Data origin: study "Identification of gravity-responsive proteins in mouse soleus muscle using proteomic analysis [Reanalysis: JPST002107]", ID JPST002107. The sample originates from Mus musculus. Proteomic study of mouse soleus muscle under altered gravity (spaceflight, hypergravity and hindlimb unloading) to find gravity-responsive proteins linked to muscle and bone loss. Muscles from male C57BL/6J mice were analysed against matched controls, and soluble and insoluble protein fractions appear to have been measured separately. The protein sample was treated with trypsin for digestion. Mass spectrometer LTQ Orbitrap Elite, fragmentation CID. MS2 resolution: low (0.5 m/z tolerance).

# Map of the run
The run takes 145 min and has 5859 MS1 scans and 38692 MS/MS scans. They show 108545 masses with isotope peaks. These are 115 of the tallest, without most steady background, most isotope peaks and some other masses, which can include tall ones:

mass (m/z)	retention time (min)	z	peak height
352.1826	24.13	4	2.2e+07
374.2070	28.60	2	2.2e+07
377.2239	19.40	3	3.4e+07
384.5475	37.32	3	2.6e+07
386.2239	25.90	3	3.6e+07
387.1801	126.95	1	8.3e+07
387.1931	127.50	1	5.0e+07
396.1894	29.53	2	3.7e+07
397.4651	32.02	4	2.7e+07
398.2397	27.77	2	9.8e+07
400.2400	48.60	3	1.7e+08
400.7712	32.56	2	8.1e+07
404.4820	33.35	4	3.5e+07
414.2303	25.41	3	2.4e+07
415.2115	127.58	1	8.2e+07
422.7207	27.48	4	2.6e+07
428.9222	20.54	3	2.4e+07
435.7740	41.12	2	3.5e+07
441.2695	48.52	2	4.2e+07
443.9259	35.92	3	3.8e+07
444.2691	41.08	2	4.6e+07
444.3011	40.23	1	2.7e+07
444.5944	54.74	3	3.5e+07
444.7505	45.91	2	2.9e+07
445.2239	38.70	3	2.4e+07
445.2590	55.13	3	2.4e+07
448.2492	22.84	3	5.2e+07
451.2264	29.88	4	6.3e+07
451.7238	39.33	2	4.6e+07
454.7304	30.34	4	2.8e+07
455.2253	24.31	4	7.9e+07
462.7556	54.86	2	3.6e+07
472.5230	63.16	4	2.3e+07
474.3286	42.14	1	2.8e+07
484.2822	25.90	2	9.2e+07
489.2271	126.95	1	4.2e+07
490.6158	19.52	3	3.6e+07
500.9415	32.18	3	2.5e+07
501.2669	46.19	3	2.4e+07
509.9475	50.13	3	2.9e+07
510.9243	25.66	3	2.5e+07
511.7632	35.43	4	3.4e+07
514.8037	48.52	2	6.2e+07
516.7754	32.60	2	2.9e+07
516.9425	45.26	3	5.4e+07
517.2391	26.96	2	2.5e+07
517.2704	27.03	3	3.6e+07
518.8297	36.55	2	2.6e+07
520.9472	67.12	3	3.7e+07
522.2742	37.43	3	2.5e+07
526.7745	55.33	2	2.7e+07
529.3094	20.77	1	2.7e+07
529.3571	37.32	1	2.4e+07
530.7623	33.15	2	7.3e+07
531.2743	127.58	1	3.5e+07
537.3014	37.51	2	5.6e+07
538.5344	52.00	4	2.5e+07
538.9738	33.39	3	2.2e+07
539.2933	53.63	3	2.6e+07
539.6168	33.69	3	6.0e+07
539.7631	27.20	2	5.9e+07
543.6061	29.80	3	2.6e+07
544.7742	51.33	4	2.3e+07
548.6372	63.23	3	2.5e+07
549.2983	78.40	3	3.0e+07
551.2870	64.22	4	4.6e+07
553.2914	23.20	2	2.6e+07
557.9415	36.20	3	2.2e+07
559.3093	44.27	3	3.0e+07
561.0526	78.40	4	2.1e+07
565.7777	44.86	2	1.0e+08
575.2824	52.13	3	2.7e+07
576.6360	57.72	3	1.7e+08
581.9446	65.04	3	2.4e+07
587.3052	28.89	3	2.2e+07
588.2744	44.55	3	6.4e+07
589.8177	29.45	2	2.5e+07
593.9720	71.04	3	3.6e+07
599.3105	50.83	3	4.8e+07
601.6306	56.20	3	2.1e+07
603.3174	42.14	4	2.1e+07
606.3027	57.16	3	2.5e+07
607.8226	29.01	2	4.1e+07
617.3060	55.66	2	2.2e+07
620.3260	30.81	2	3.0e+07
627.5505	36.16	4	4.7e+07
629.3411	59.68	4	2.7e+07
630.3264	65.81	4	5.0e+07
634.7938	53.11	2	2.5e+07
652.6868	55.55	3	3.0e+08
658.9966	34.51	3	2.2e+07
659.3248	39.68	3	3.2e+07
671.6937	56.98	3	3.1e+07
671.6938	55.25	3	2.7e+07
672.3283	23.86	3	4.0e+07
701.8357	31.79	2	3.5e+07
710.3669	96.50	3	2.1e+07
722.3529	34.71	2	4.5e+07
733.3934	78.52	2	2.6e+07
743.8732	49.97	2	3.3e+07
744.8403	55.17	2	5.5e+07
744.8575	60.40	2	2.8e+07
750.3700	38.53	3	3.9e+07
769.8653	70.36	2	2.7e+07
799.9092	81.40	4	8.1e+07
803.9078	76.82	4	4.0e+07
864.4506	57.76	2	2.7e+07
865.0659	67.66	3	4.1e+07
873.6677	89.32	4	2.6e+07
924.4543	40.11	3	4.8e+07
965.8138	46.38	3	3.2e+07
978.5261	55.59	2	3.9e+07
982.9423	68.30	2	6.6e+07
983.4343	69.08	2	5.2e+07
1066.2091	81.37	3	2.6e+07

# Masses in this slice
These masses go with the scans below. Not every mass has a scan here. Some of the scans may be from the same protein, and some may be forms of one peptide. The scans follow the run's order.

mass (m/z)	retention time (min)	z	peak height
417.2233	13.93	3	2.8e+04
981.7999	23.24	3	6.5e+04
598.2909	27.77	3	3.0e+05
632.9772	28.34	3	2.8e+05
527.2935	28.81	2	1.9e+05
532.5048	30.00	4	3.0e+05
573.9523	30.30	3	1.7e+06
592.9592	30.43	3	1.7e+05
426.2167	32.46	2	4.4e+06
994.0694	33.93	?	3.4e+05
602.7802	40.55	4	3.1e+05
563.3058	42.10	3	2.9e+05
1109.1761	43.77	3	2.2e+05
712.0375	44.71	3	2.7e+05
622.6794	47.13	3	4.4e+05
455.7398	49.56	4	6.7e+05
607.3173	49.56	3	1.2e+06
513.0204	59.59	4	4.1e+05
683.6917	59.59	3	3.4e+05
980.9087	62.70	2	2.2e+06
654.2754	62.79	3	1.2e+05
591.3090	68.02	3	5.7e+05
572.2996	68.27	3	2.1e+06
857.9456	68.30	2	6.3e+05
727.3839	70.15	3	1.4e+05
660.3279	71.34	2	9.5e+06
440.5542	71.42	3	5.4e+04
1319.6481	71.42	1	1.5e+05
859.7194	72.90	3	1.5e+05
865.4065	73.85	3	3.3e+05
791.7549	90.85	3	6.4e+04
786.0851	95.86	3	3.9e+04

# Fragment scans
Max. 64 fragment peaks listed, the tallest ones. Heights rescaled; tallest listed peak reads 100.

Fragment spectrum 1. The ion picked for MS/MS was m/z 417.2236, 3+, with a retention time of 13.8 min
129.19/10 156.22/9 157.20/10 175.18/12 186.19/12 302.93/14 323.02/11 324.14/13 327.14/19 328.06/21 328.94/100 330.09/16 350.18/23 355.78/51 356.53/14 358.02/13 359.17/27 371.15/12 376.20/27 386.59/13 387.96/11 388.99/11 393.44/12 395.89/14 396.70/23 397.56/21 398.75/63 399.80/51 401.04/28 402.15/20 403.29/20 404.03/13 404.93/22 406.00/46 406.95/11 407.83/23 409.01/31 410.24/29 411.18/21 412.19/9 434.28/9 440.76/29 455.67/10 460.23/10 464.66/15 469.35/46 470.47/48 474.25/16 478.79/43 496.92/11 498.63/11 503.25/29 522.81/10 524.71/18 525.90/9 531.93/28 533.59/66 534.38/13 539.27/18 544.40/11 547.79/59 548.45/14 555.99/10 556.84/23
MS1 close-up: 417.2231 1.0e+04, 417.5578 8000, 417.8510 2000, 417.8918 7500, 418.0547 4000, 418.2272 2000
Peak annotations:
156.22 y1 +H
350.18 y2 +H[+57.0215]
440.76 y8^2+
469.35 y9^2+ +G
533.59 y10^2+ +K
547.79 b11^2+
157.20 a2 or b3^2+
Candidate: ALKGPAPAHGH[+57.0215]H
Estimated probability: 0.35
Other contenders: ALKGPAPAH[+57.0215]GHH - 0.15; ALK[+57.0215]GPAPAHGHH - 0.10; something unlisted - 0.40
Too few site-determining ions to place the modification firmly.
Protein: ATP synthase F(0) complex subunit j, mitochondrial (Atp5mj, P56379), if the peptide is right

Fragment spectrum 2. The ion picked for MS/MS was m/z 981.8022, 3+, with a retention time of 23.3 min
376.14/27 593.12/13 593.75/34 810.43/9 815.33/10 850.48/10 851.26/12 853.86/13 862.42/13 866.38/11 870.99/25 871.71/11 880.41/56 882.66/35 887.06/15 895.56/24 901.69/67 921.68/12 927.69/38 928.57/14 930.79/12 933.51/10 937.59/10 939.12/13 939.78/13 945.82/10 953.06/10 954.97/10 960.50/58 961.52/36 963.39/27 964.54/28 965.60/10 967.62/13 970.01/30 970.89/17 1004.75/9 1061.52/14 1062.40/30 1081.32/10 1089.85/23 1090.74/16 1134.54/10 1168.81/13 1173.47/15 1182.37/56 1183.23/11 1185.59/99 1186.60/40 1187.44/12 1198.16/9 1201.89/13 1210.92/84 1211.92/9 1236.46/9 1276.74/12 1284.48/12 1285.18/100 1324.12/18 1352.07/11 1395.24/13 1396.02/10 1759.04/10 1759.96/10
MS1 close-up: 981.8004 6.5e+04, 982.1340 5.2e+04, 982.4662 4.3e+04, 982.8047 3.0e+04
Peak annotations:
376.14 y4
960.50 y10
1185.59 y13 +PGA
1182.37 y26^2+
1210.92 y27^2+ +G
882.66 y29^3+ +PQ
1352.07 y30^2+ +G
901.69 y30^3+
1395.24 y31^2+ +S
930.79 y31^3+
1134.54 b26^2+
1284.48 b29^2+ +KGD
593.75 b14^2+ or y13^2+
815.33 y18^2+ or b19^2+
1061.52 y23^2+ or a13
961.52 y10 isotope
Candidate: GPSGPQGPSGPP[+15.9949]GPKGNSGEPGAP[+15.9949]GNKGDTGAK
Estimated probability: 0.25
Other contenders: GPSGPQGPSGP[+15.9949]PGPKGNSGEPGAP[+15.9949]GNKGDTGAK - 0.05; something unlisted - 0.70
Too few site-determining ions to place the modification firmly.
Protein: Collagen alpha-1(I) chain (Col1a1, P11087), if the peptide is right

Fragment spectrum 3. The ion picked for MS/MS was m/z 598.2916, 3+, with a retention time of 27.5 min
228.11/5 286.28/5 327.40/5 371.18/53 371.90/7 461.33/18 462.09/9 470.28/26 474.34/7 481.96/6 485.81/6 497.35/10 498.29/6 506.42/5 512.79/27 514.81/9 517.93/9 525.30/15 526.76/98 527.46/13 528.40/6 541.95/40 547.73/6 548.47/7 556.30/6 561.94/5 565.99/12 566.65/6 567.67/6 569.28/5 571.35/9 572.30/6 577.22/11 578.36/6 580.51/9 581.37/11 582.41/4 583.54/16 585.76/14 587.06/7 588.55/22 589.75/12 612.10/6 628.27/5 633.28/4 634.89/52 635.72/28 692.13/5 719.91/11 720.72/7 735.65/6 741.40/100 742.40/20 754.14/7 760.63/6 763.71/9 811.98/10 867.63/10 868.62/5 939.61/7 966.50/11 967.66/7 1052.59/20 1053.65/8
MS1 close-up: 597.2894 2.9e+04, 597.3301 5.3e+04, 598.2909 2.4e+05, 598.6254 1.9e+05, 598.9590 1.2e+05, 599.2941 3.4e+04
Peak annotations: none
Candidate: none found

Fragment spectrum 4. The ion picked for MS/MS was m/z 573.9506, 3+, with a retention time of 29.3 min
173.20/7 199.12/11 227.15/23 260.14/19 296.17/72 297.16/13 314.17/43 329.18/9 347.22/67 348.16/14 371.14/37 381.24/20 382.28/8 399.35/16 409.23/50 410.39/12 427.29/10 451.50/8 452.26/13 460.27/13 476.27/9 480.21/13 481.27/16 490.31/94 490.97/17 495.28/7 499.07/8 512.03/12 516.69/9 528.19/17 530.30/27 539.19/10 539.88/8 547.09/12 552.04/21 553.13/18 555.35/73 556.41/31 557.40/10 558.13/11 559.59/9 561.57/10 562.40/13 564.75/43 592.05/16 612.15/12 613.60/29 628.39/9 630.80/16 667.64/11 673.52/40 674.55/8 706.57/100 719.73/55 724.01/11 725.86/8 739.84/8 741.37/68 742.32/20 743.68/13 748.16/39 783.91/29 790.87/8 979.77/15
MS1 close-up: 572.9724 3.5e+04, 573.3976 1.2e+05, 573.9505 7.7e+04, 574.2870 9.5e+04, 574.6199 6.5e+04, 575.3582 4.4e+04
Peak annotations:
296.17 y5^2+
490.31 y9^2+
547.09 y10^2+ +L
739.84 y14^2+
371.14 b3 +QNK
628.39 b6 +AEG
741.37 b7 +L
742.32 b7 isotope
Candidate: QNKAEGLGMVTEEGTR
Estimated probability: 0.55
Other contenders: something unlisted - 0.45
Protein: Ryanodine receptor 3 (Ryr3, A0A140LJF7), if the peptide is right

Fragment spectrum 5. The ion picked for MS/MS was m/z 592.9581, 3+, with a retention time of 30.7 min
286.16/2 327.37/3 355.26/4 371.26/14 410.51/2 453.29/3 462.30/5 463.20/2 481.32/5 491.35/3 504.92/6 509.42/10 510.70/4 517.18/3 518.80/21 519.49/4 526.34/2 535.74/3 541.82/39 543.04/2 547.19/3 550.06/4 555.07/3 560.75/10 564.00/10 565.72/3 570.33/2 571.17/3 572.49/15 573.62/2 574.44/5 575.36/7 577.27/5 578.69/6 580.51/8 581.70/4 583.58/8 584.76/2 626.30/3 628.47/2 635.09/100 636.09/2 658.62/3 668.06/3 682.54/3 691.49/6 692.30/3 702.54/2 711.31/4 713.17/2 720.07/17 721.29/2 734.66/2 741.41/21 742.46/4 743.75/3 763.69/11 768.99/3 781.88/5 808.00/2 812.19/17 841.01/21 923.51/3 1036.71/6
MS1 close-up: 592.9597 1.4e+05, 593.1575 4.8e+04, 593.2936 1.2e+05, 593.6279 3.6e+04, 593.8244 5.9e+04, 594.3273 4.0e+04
Peak annotations:
462.30 y4
518.80 y9^2+
575.36 y10^2+ +L
371.26 b3 +QNK
628.47 b6 +AEG
741.41 b7 +L
463.20 y4 isotope
742.46 b7 isotope
Candidate: QNKAEGLGM[+57.0215]VTEEGTR
Estimated probability: 0.35
Other contenders: something unlisted - 0.65
Protein: Ryanodine receptor 3 (Ryr3, A0A140LJF7), if the peptide is right

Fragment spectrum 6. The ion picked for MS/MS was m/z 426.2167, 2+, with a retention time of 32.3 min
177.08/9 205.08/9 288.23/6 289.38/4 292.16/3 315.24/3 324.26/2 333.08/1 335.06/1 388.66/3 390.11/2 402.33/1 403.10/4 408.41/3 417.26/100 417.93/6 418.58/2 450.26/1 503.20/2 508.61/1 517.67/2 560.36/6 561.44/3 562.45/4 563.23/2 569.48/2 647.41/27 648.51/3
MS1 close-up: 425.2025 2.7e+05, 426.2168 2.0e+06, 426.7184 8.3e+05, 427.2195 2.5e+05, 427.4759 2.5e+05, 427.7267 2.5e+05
Peak annotations:
560.36 y6
647.41 y7 +S
205.08 b2 +GF
292.16 b3 +S
177.08 a2
417.26 precursor-H2O^2+
648.51 y7 isotope
Candidate: GFSGLDGAK
Estimated probability: 0.95
Other contenders: n/a
Protein: Collagen alpha-1(I) chain (Col1a1, P11087)

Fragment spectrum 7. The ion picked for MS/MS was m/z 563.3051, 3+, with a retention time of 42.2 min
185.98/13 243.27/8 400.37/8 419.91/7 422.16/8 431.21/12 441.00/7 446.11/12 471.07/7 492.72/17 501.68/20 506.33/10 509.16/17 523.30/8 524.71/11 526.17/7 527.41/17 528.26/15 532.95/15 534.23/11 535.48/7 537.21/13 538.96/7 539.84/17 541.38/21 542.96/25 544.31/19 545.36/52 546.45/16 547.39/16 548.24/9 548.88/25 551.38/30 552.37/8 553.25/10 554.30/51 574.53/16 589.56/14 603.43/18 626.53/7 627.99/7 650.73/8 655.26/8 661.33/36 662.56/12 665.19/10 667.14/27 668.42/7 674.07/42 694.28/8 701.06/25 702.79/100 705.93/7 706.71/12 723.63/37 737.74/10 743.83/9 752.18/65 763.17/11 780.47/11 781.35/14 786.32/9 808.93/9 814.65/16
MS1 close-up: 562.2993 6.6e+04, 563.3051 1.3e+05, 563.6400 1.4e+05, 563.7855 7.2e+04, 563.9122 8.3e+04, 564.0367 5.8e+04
Peak annotations:
551.38 y4
781.35 y6 +DD
441.00 y7^2+ +V
526.17 y9^2+ +GL
574.53 y10^2+ +P
667.14 y11^2+ +K[+57.0215]
702.79 y12^2+ +A
752.18 y13^2+ +V
808.93 y14^2+ +N
185.98 b2 +AN
541.38 b5 +VAK[+57.0215]
523.30 b5-H2O
552.37 y4 isotope
Candidate: ANVAK[+57.0215]PGLVDDFEKK
Estimated probability: 0.45
Other contenders: [+57.0215]-ANVAKPGLVDDFEKK - 0.30; something unlisted - 0.25
Too few site-determining ions to place the modification firmly.
Protein: ATP synthase peripheral stalk subunit d, mitochondrial (Atp5pd, Q9DCX2), if the peptide is right

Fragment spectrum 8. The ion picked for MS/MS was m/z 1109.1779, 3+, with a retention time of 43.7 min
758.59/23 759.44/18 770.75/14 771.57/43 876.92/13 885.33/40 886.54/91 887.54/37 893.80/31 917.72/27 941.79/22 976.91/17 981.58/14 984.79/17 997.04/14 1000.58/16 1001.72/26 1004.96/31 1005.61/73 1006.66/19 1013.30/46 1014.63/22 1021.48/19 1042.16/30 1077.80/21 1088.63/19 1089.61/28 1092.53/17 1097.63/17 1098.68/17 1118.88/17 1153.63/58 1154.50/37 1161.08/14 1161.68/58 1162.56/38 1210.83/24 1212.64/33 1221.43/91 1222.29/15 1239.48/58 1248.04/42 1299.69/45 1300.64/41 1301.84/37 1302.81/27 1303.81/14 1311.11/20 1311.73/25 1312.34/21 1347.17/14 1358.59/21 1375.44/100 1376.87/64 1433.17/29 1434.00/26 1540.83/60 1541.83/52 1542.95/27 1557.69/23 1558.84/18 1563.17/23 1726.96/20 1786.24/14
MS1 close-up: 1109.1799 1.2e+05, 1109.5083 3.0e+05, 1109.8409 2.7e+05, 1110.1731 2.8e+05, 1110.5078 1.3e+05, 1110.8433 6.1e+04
Peak annotations: none
Candidate: unassigned

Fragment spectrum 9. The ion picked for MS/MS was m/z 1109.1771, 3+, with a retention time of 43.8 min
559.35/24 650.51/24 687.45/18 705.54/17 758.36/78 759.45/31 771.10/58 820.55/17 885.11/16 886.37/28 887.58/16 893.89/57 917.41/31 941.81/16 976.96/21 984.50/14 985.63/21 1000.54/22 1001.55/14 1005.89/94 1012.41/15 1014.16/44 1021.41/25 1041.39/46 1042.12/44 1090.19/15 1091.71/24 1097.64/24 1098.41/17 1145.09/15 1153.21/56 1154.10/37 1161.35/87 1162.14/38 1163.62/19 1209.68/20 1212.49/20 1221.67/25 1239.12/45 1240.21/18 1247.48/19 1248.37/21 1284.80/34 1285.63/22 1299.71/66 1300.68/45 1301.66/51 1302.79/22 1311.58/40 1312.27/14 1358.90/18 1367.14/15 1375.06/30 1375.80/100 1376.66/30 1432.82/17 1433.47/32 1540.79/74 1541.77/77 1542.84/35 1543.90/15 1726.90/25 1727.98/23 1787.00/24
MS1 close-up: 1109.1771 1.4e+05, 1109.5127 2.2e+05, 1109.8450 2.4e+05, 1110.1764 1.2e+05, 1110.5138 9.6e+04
Peak annotations:
758.36 y7
886.37 y9 +GA
1000.54 y10 +N
1299.71 y13 +P[+15.9949]GE
650.51 y13^2+
1540.79 y16 +PGS
771.10 y16^2+
1726.90 y18 +GE
984.50 y20^2+ +P[+15.9949]K
1161.35 y25^2+
1247.48 y27^2+ +GD
1311.58 y28^2+ +K
1375.06 y30^2+ +GA
917.41 y30^3+
1432.82 y31^2+ +D
1012.41 y33^3+ +GL
1041.39 y34^3+ +S
705.54 b8
1301.66 b15
1358.90 b16 +G
893.89 b20^2+
1014.16 b23^2+ +PGS
1163.62 b26^2+ +P[+15.9949]GE
1284.80 b29^2+ +NGA
1209.68 y26-H2O^2+
559.35 b6-H2O
687.45 b8-H2O
759.45 y7 isotope
1001.55 y10 isotope
1300.68 y13 isotope
1302.79 b15 isotope
1541.77 y16 isotope
1727.98 y18 isotope
Candidate: GFSGLDGAKGDAGPAGP[+15.9949]KGEPGSP[+15.9949]GENGAP[+15.9949]GQMGPR
Estimated probability: 0.25
Other contenders: GFSGLDGAKGDAGPAGPKGEP[+15.9949]GSP[+15.9949]GENGAP[+15.9949]GQMGPR - 0.05; something unlisted - 0.70
Too few site-determining ions to place the modification firmly.
Protein: Collagen alpha-1(I) chain (Col1a1, P11087), if the peptide is right

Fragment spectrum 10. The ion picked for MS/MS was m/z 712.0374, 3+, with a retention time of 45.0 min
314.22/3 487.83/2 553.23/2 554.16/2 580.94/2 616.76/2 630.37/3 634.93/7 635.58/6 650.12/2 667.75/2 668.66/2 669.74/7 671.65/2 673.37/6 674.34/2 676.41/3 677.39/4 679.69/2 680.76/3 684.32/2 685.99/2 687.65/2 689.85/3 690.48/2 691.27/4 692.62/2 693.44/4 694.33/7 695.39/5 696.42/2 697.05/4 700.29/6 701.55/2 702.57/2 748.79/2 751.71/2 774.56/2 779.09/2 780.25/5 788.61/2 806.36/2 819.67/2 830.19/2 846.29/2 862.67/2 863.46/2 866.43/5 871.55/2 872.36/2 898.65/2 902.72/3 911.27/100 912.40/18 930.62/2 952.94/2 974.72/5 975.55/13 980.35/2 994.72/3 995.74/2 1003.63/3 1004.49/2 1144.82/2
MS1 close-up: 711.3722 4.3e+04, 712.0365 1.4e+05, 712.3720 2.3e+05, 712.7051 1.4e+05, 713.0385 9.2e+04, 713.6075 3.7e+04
Peak annotations:
673.37 y5
788.61 y6 +D
553.23 y9^2+ +MGE
634.93 y10^2+ +Y
911.27 y15^2+
1003.63 y16^2+ +K[+57.0215]
314.22 b2 +KK[+57.0215]
866.43 b7
580.94 b9^2+ +YM
674.34 y5 isotope
Candidate: KK[+57.0215]PLNIDYMGEDQLREK
Estimated probability: 0.50
Other contenders: K[+57.0215]KPLNIDYMGEDQLREK - 0.15; [+57.0215]-KKPLNIDYMGEDQLREK - 0.10; something unlisted - 0.25
Too few site-determining ions to place the modification firmly.
Protein: Troponin T, slow skeletal muscle (Tnnt1, O88346), if the peptide is right

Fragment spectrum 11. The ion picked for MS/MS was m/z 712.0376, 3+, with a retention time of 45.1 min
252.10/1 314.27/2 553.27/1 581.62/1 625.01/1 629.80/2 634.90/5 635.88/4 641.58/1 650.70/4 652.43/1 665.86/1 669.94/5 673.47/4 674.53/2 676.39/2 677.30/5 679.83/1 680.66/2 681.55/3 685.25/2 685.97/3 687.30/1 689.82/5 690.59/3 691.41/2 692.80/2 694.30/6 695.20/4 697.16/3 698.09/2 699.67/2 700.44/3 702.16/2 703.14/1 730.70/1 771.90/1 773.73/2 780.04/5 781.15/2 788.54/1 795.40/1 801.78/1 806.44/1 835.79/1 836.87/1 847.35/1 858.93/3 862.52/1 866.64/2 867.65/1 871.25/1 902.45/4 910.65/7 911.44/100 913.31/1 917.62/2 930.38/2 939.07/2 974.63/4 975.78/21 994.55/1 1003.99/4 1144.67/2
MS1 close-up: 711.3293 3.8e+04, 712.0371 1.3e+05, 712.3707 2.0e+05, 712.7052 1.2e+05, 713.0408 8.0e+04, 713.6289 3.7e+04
Peak annotations:
673.47 y5
974.63 y8 +GED
634.90 y10^2+ +YM
911.44 y15^2+
866.64 b7
674.53 y5 isotope
867.65 b7 isotope
Candidate: KK[+57.0215]PLNIDYMGEDQLREK
Estimated probability: 0.20
Other contenders: K[+57.0215]KPLNIDYMGEDQLREK - 0.10; [+57.0215]-KKPLNIDYMGEDQLREK - 0.10; something unlisted - 0.60
Too few site-determining ions to place the modification firmly.
Protein: Troponin T, slow skeletal muscle (Tnnt1, O88346), if the peptide is right

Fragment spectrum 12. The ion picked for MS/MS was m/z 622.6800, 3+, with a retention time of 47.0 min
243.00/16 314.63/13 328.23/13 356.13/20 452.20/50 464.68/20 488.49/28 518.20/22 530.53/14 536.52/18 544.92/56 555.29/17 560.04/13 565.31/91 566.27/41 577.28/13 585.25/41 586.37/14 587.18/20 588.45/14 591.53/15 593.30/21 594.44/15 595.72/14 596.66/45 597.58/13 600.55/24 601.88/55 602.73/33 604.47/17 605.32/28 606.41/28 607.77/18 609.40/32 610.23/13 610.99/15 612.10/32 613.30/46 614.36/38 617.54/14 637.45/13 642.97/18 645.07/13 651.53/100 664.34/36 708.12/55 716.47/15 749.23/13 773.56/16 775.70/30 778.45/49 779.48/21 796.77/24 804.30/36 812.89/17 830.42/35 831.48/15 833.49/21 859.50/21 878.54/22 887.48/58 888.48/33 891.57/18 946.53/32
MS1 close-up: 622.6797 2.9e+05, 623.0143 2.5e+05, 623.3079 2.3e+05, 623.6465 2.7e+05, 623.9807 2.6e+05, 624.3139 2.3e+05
Peak annotations:
452.20 y3 +YNR
565.31 y4 +L
664.34 y5 +V
778.45 y6 +N
891.57 y7 +I
749.23 y11^2+
812.89 y12^2+ +Q
585.25 y13^3+ +K
488.49 b7^2+
544.92 b8^2+ +I
601.88 b9^2+ +N
651.53 b10^2+ +V
708.12 b11^2+ +L
566.27 y4 isotope
779.48 y6 isotope
Candidate: LKQQK[+57.0215]YEINVLYNR
Estimated probability: 0.30
Other contenders: LKQQKYE[+57.0215]INVLYNR - 0.15; [+57.0215]-LKQQKYEINVLYNR - 0.15; LK[+57.0215]QQKYEINVLYNR - 0.10; something unlisted - 0.30
Too few site-determining ions to place the modification firmly.
Protein: Troponin T, slow skeletal muscle (Tnnt1, O88346), if the peptide is right

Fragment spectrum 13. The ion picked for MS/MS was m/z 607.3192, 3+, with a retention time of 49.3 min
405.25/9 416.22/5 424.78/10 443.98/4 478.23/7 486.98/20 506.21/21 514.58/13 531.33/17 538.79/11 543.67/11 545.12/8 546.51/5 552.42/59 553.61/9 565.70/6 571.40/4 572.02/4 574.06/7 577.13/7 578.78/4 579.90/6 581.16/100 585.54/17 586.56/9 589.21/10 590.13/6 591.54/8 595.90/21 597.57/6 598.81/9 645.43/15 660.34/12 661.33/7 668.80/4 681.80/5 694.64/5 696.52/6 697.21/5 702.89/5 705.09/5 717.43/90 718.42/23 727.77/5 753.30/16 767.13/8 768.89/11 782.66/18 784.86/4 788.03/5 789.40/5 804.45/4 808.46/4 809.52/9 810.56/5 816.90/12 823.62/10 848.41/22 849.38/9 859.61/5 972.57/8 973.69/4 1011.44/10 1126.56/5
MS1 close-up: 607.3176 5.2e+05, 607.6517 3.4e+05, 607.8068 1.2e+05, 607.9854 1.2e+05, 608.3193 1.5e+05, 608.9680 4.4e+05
Peak annotations:
531.33 y4
660.34 y5 +E
717.43 y6 +G
848.41 y7 +M
424.78 y7^2+
1011.44 y8 +Y
506.21 y8^2+
1126.56 y9 +D
782.66 y13^2+
809.52 b7
405.25 b7^2+
972.57 b8 +Y
486.98 b8^2+
552.42 b9^2+ +M
581.16 b10^2+ +G
645.43 b11^2+ +E
702.89 b12^2+ +D
767.13 b13^2+ +Q
823.62 b14^2+ +L
718.42 y6 isotope
810.56 b7 isotope
849.38 y7 isotope
973.69 b8 isotope
Candidate: KKPLNIDYMGEDQLR
Estimated probability: 0.99
Other contenders: n/a
Protein: Troponin T, slow skeletal muscle (Tnnt1, O88346)

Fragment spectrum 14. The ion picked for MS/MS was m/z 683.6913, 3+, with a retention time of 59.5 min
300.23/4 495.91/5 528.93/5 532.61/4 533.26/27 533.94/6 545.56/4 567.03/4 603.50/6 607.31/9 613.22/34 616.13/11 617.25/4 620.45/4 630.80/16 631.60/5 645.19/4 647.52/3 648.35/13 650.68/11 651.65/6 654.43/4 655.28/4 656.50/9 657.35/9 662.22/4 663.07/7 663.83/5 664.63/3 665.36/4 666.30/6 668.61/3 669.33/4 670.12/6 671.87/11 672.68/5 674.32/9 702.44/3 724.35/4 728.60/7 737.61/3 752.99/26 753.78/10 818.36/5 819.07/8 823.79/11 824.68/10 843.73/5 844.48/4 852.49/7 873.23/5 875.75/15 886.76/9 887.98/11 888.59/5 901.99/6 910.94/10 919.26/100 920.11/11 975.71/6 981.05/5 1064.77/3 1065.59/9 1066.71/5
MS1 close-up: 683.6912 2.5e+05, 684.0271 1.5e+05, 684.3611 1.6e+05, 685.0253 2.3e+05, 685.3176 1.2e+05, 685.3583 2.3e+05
Peak annotations:
702.44 y6
620.45 y11^2+
752.99 y14^2+ +GAH
875.75 y16^2+ +NM
919.26 y17^2+ +S
613.22 y17^3+
975.71 y18^2+ +L
650.68 y18^3+
300.23 b3 +VLS
674.32 b13^2+
823.79 b16^2+ +VKA
887.98 b17^2+ +E
Candidate: VLSNMGAHFGGYLVKAEQK
Estimated probability: 0.99
Other contenders: n/a
Protein: Troponin T, slow skeletal muscle (Tnnt1, O88346)

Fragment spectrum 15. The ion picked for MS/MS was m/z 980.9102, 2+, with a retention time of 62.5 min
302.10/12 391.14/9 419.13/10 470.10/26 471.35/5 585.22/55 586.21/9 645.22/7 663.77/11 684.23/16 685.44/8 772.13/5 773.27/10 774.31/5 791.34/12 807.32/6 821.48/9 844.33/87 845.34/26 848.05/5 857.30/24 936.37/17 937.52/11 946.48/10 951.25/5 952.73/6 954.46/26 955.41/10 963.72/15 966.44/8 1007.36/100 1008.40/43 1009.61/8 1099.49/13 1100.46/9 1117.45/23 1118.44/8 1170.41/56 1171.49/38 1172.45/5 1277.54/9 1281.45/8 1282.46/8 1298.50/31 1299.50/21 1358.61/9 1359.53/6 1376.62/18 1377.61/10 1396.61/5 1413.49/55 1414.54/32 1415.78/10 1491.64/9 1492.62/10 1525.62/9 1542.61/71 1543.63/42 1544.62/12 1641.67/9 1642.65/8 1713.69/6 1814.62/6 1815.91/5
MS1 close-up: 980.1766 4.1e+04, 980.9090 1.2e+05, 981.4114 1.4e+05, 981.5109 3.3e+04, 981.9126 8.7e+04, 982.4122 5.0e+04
Peak annotations:
470.10 y3 +C[+57.0215]YK
585.22 y4 +D
684.23 y5 +V
844.33 y6 +C[+57.0215]
1007.36 y7 +Y
1170.41 y8 +Y
1298.50 y9 +Q
1413.49 y10 +D
1542.61 y11 +E
1641.67 y12 +V
821.48 y12^2+
857.30 y13^2+ +A
419.13 b4
791.34 b7 +EDQ
954.46 b8 +Y
1117.45 b9 +Y
1277.54 b10 +C[+57.0215]
1376.62 b11 +V
1491.64 b12 +D
1814.62 b14 +C[+57.0215]Y
1281.45 y9-NH3
1396.61 y10-NH3
1525.62 y11-NH3
848.05 y13-H2O^2+
302.10 b3-H2O
645.22 b6-H2O
773.27 b7-H2O
936.37 b8-H2O
1099.49 b9-H2O
1358.61 b11-H2O
391.14 a4
586.21 y4 isotope
845.34 y6 isotope
937.52 b8-H2O isotope
955.41 b8 isotope
1008.40 y7 isotope
1118.44 b9 isotope
1171.49 y8 isotope
1282.46 y9-NH3 isotope
1299.50 y9 isotope
1377.61 b11 isotope
1414.54 y10 isotope
1492.62 b12 isotope
1543.63 y11 isotope
1642.65 y12 isotope
Candidate: FTAVEDQYYC[+57.0215]VDC[+57.0215]YK
Estimated probability: 0.99
Other contenders: n/a
Protein: Four and a half LIM domains protein 1 (Fhl1, P97447)

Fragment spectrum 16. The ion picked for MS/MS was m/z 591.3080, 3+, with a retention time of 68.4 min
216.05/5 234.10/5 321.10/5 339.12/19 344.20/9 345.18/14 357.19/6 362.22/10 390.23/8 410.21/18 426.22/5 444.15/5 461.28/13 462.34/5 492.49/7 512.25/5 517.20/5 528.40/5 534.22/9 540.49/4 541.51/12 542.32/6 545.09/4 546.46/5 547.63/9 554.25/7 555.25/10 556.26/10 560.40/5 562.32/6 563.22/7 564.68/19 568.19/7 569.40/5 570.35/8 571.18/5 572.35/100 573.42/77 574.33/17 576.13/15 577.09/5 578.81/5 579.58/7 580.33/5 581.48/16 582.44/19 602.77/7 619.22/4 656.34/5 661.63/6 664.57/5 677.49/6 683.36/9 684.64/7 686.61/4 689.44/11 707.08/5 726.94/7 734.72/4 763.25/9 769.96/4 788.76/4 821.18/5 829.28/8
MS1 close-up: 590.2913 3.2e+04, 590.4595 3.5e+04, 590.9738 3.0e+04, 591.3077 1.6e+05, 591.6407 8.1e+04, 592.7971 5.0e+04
Peak annotations:
234.10 y2 +SK
362.22 y3 +Q
461.28 y4 +V
689.44 y6 +VE
556.26 y9^2+ +C[+57.0215]YV
344.20 y3-H2O
572.35 y5-H2O
345.18 y3-NH3 or y6^2+
462.34 y4 isotope
Candidate: [+57.0215]-NKTFLC[+57.0215]YVVEVQSK
Estimated probability: 0.35
Other contenders: NK[+57.0215]TFLC[+57.0215]YVVEVQSK - 0.30; something unlisted - 0.35
Too few site-determining ions to place the modification firmly.
Protein: C->U-editing enzyme APOBEC-2 (Apobec2, Q9WV35), if the peptide is right

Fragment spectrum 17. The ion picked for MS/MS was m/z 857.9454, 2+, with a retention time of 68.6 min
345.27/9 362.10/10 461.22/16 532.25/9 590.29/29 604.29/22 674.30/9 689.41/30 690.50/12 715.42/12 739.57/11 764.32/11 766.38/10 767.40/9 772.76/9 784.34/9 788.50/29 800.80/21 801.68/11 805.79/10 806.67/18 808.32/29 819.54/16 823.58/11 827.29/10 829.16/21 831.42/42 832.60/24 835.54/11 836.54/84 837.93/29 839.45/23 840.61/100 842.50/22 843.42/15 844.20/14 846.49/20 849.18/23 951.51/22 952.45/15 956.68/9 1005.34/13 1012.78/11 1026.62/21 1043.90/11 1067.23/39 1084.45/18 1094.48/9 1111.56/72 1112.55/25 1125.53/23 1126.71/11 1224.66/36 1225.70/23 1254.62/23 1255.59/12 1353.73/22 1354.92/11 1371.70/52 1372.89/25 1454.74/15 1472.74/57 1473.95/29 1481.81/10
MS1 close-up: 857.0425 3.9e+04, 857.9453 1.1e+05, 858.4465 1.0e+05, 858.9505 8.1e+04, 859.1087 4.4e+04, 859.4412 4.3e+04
Peak annotations:
362.10 y3 +QSK
461.22 y4 +V
590.29 y5 +E
689.41 y6 +V
788.50 y7 +V
951.51 y8 +Y
1111.56 y9 +C[+57.0215]
1224.66 y10 +L
1371.70 y11 +F
1472.74 y12 +T
604.29 b5
764.32 b6 +C[+57.0215]
1026.62 b8 +YV
1125.53 b9 +V
1254.62 b10 +E
1353.73 b11 +V
1481.81 b12 +Q
1094.48 y9-NH3
1454.74 y12-H2O
849.18 precursor-H2O^2+
690.50 y6 isotope
952.45 y8 isotope
1112.55 y9 isotope
1126.71 b9 isotope
1225.70 y10 isotope
1255.59 b10 isotope
1354.92 b11 isotope
1372.89 y11 isotope
Candidate: NKTFLC[+57.0215]YVVEVQSK
Estimated probability: 0.99
Other contenders: n/a
Protein: C->U-editing enzyme APOBEC-2 (Apobec2, Q9WV35)

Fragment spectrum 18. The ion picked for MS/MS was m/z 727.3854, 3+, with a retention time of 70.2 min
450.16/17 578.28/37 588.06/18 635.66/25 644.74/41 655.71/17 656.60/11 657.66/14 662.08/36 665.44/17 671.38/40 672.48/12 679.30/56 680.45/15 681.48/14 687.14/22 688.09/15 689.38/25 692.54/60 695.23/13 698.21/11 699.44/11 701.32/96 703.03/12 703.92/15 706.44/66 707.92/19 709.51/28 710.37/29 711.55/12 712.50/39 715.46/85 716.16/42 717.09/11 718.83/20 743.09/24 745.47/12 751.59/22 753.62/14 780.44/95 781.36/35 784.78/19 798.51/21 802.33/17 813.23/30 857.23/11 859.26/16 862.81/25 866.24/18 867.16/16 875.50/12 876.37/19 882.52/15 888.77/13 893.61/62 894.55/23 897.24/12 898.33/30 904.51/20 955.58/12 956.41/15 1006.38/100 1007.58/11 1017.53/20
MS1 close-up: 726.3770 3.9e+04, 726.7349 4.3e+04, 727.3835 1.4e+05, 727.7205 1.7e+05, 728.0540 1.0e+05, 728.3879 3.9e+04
Peak annotations:
450.16 y3 +C[+57.0215]DR
578.28 y4 +Q
679.30 y5 +T
780.44 y6 +T
893.61 y7 +L
1006.38 y8 +L
689.38 y11^2+ +LEE
588.06 b10^2+
644.74 b11^2+ +L
701.32 b12^2+ +L
751.59 b13^2+ +T
802.33 b14^2+ +T
866.24 b15^2+ +Q
680.45 y5 isotope
781.36 y6 isotope
894.55 y7 isotope
1007.58 y8 isotope
Candidate: GTIKKQFLEELLTTQC[+57.0215]DR
Estimated probability: 0.90
Other contenders: n/a
Protein: Myosin regulatory light chain 11 (Myl11, P97457)

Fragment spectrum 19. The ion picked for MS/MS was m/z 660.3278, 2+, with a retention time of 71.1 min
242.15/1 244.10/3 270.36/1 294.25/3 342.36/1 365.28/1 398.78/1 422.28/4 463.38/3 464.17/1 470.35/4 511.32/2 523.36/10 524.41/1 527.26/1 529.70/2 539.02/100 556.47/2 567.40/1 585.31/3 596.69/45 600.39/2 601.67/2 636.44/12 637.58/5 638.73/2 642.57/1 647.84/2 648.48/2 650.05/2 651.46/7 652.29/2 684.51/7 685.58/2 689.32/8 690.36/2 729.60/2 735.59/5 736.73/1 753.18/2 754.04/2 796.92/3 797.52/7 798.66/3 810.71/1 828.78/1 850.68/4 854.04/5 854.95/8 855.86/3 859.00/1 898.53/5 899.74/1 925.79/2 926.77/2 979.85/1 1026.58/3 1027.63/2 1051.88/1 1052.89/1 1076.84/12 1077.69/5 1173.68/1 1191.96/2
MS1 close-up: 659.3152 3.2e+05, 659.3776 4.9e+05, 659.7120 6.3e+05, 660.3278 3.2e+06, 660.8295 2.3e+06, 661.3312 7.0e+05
Peak annotations:
294.25 y2 +FK
422.28 y4 +GA
523.36 y5 +T
636.44 y6 +I
735.59 y7 +V
850.68 y8 +D
1076.84 y10 +PE
539.02 y10^2+
596.69 y11^2+ +D
244.10 b3 +GAD
470.35 b5 +PE
585.31 b6 +D
684.51 b7 +V
797.52 b8 +I
898.53 b9 +T
1026.58 b11 +GA
651.46 precursor-H2O^2+
524.41 y5 isotope
637.58 y6 isotope
685.58 b7 isotope
736.73 y7 isotope
798.66 b8 isotope
1027.63 b11 isotope
1077.69 y10 isotope
Candidate: GADPEDVITGAFK
Estimated probability: 0.99
Other contenders: n/a
Protein: Myosin regulatory light chain 11 (Myl11, P97457)

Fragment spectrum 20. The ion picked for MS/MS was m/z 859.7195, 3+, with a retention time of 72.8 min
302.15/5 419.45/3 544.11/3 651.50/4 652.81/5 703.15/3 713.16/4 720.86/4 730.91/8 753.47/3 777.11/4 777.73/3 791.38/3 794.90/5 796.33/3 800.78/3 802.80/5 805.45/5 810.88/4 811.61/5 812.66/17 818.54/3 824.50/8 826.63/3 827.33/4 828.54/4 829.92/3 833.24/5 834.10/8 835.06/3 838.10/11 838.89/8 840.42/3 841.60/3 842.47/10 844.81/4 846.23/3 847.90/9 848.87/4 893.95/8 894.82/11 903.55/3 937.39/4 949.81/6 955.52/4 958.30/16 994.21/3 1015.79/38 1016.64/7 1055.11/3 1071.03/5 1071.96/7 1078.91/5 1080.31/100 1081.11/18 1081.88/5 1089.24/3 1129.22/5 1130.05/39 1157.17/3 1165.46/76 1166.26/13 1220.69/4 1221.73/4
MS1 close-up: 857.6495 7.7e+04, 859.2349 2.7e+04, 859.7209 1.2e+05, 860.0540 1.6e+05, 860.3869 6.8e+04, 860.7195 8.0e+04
Peak annotations:
730.91 y11^2+
812.66 y12^2+ +Y
893.95 y13^2+ +Y
958.30 y14^2+ +Q
1015.79 y15^2+ +D
1080.31 y16^2+ +E
1165.46 y18^2+ +AV
791.38 b7
302.15 b3-H2O
937.39 b8-NH3
Candidate: FTAVEDQYYC[+57.0215]VDC[+57.0215]YK[+57.0215]NFVAK
Estimated probability: 0.30
Other contenders: something unlisted - 0.70
Protein: Four and a half LIM domains protein 1 (Fhl1, P97447), if the peptide is right

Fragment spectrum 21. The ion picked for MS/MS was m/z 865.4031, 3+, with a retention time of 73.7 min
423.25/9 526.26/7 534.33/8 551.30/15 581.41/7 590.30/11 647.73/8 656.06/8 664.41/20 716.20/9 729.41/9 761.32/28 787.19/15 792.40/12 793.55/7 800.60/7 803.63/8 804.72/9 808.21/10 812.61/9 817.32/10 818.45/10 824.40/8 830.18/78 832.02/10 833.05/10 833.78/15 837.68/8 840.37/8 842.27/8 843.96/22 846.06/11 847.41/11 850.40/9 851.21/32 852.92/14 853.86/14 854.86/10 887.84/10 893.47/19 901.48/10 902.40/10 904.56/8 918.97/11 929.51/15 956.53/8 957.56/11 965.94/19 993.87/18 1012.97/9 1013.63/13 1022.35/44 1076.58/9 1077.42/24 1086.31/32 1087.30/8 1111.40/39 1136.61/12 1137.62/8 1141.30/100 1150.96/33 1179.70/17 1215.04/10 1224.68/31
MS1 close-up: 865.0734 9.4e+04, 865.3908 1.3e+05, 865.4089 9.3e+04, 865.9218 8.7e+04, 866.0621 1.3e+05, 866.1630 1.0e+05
Peak annotations:
423.25 y3 +EFK
551.30 y4 +Q
664.41 y5 +I
792.40 y6 +Q
893.47 y7 +T
830.18 b9
929.51 b10 +V
1076.58 b11 +F
656.06 b13^2+ +SM[+15.9949]
729.41 b14^2+ +F
787.19 b15^2+ +D
851.21 b16^2+ +Q[+0.9840]
965.94 b18^2+ +TQ
1086.31 b20^2+ +IQ
1150.96 b21^2+ +E
1224.68 b22^2+ +F
1013.63 b19-H2O^2+
716.20 b8 or y11^2+
1022.35 y8 or b19^2+
793.55 y6 isotope
Candidate: RAGAEGSSNVFSM[+15.9949]FDQ[+0.9840]TQIQEFK
Estimated probability: 0.80
Other contenders: RAGAEGSSNVFSM[+15.9949]FDQTQIQEFK via the M+1 peak - 0.10
Protein: Myosin regulatory light chain 11 (Myl11, P97457)

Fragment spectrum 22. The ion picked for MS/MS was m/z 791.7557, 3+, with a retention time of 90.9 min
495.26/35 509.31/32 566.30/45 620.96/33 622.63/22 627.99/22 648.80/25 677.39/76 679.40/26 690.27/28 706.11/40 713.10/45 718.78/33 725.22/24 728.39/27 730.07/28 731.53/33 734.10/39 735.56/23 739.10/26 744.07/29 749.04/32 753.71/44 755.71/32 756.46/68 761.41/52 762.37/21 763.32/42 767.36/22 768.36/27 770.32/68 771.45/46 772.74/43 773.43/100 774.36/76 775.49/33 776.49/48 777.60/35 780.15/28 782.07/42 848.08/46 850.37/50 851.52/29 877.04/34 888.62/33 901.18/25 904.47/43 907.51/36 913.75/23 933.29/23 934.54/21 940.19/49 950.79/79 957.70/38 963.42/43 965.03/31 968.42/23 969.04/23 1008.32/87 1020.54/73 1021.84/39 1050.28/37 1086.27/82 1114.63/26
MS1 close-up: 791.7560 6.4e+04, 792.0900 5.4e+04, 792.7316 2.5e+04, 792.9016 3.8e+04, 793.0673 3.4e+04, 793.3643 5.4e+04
Peak annotations:
509.31 y5
735.56 y7 +LL
850.37 y8 +D
963.42 y9 +I
1020.54 y10 +G
950.79 y17^2+
1008.32 y18^2+ +D
1086.27 y20^2+ +GV
768.36 y21^3+ +M
620.96 b11^2+
677.39 b12^2+ +L
706.11 b13^2+ +G
933.29 b17^2+
968.42 b18^2+ +A
1050.28 b19^2+ +Y
851.52 y8 isotope
Candidate: AMGVDPQQK[+57.0215]VELGIDLLAYGAK
Estimated probability: 0.40
Other contenders: AMGVDPQQKVELGIDLLAYGAK[+57.0215] - 0.15; AMGVDPQQKVE[+57.0215]LGIDLLAYGAK - 0.10; something unlisted - 0.35
Too few site-determining ions to place the modification firmly.
Protein: Myozenin-1 (Myoz1, Q9JK37), if the peptide is right

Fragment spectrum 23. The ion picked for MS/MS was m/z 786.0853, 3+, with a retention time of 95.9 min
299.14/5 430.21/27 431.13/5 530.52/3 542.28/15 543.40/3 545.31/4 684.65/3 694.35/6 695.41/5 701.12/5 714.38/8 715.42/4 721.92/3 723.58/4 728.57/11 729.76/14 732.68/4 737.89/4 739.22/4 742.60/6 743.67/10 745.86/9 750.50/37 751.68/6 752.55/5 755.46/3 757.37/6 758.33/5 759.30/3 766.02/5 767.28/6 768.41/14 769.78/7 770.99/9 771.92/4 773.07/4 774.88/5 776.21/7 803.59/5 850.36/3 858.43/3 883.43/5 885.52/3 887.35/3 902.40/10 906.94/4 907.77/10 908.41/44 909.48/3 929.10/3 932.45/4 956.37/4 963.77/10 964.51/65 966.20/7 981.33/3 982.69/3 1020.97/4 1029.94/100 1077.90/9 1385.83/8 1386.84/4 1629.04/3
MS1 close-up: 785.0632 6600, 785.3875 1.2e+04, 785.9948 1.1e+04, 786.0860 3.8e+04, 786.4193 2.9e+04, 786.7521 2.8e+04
Peak annotations:
430.21 y4
545.31 y5 +D
757.37 y7 +VL
885.52 y8 +K
908.41 y17^2+
1029.94 y20^2+ +GAD
729.76 y21^3+ +K
299.14 b2 +[+57.0215]-LK
542.28 b5 +GAD
768.41 b7 +PE
883.43 b8 +D
963.77 b18^2+
728.57 y14-H2O^2+
750.50 b7-H2O
431.13 y4 isotope
543.40 b5 isotope
751.68 b7-H2O isotope
Candidate: [+57.0215]-LKGADPEDVITGAFKVLDPEGK
Estimated probability: 0.25
Other contenders: LK[+57.0215]GADPEDVITGAFKVLDPEGK - 0.15; something unlisted - 0.60
Too few site-determining ions to place the modification firmly.
Protein: Myosin regulatory light chain 11 (Myl11, P97457), if the peptide is right

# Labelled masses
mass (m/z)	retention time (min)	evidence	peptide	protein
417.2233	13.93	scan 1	ALKGPAPAHGH[+57.0215]H (only a guess)	Atp5mj, if the peptide is right
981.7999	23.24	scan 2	GPSGPQGPSGPP[+15.9949]GPKGNSGEPGAP[+15.9949]GNKGDTGAK (only a guess)	Col1a1, if the peptide is right
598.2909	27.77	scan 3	unassigned	-
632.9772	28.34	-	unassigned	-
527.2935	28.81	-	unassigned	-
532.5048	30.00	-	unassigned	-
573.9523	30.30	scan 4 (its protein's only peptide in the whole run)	QNKAEGLGMVTEEGTR (uncertain)	Ryr3, if the peptide is right (rests on one peptide)
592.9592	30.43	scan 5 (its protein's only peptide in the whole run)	QNKAEGLGM[+57.0215]VTEEGTR (only a guess)	Ryr3, if the peptide is right (rests on one peptide)
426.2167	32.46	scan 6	GFSGLDGAK	Col1a1
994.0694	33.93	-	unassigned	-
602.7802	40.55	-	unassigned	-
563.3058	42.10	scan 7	ANVAK[+57.0215]PGLVDDFEKK (only a guess)	Atp5pd, if the peptide is right
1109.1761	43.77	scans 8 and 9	GFSGLDGAKGDAGPAGP[+15.9949]KGEPGSP[+15.9949]GENGAP[+15.9949]GQMGPR (only a guess)	Col1a1, if the peptide is right
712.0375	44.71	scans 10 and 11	KK[+57.0215]PLNIDYMGEDQLREK (uncertain)	Tnnt1, if the peptide is right
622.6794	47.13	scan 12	LKQQK[+57.0215]YEINVLYNR (only a guess)	Tnnt1, if the peptide is right
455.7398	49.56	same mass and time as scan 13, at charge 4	KKPLNIDYMGEDQLR	Tnnt1
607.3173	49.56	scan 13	KKPLNIDYMGEDQLR	Tnnt1
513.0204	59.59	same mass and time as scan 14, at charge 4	VLSNMGAHFGGYLVKAEQK	Tnnt1
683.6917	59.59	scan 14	VLSNMGAHFGGYLVKAEQK	Tnnt1
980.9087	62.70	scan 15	FTAVEDQYYC[+57.0215]VDC[+57.0215]YK	Fhl1
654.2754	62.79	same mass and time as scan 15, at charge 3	FTAVEDQYYC[+57.0215]VDC[+57.0215]YK	Fhl1
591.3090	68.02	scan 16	[+57.0215]-NKTFLC[+57.0215]YVVEVQSK (only a guess)	Apobec2, if the peptide is right
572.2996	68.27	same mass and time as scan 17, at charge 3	NKTFLC[+57.0215]YVVEVQSK	Apobec2
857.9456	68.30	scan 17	NKTFLC[+57.0215]YVVEVQSK	Apobec2
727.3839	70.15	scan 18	GTIKKQFLEELLTTQC[+57.0215]DR	Myl11
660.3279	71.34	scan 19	GADPEDVITGAFK	Myl11
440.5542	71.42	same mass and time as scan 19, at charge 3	GADPEDVITGAFK	Myl11
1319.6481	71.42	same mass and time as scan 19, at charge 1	GADPEDVITGAFK	Myl11
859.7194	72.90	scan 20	FTAVEDQYYC[+57.0215]VDC[+57.0215]YK[+57.0215]NFVAK (only a guess)	Fhl1, if the peptide is right
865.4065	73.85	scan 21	RAGAEGSSNVFSM[+15.9949]FDQ[+0.9840]TQIQEFK (modification uncertain)	Myl11
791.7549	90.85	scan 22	AMGVDPQQK[+57.0215]VELGIDLLAYGAK (only a guess)	Myoz1, if the peptide is right
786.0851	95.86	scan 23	[+57.0215]-LKGADPEDVITGAFKVLDPEGK (only a guess)	Myl11, if the peptide is right

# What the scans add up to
- Scans 13 and 14: 2 peptides of Troponin T, slow skeletal muscle (Tnnt1, O88346). These scans cover residues 153-171 and 190-204 of its 262 residues. Scans 10, 11 and 12 may belong here too.
- Scans 18, 19 and 21: 3 peptides of Myosin regulatory light chain 11 (Myl11, P97457). These scans cover residues 9-31, 93-105 and 113-130 of its 169 residues. Scan 23 may belong here too.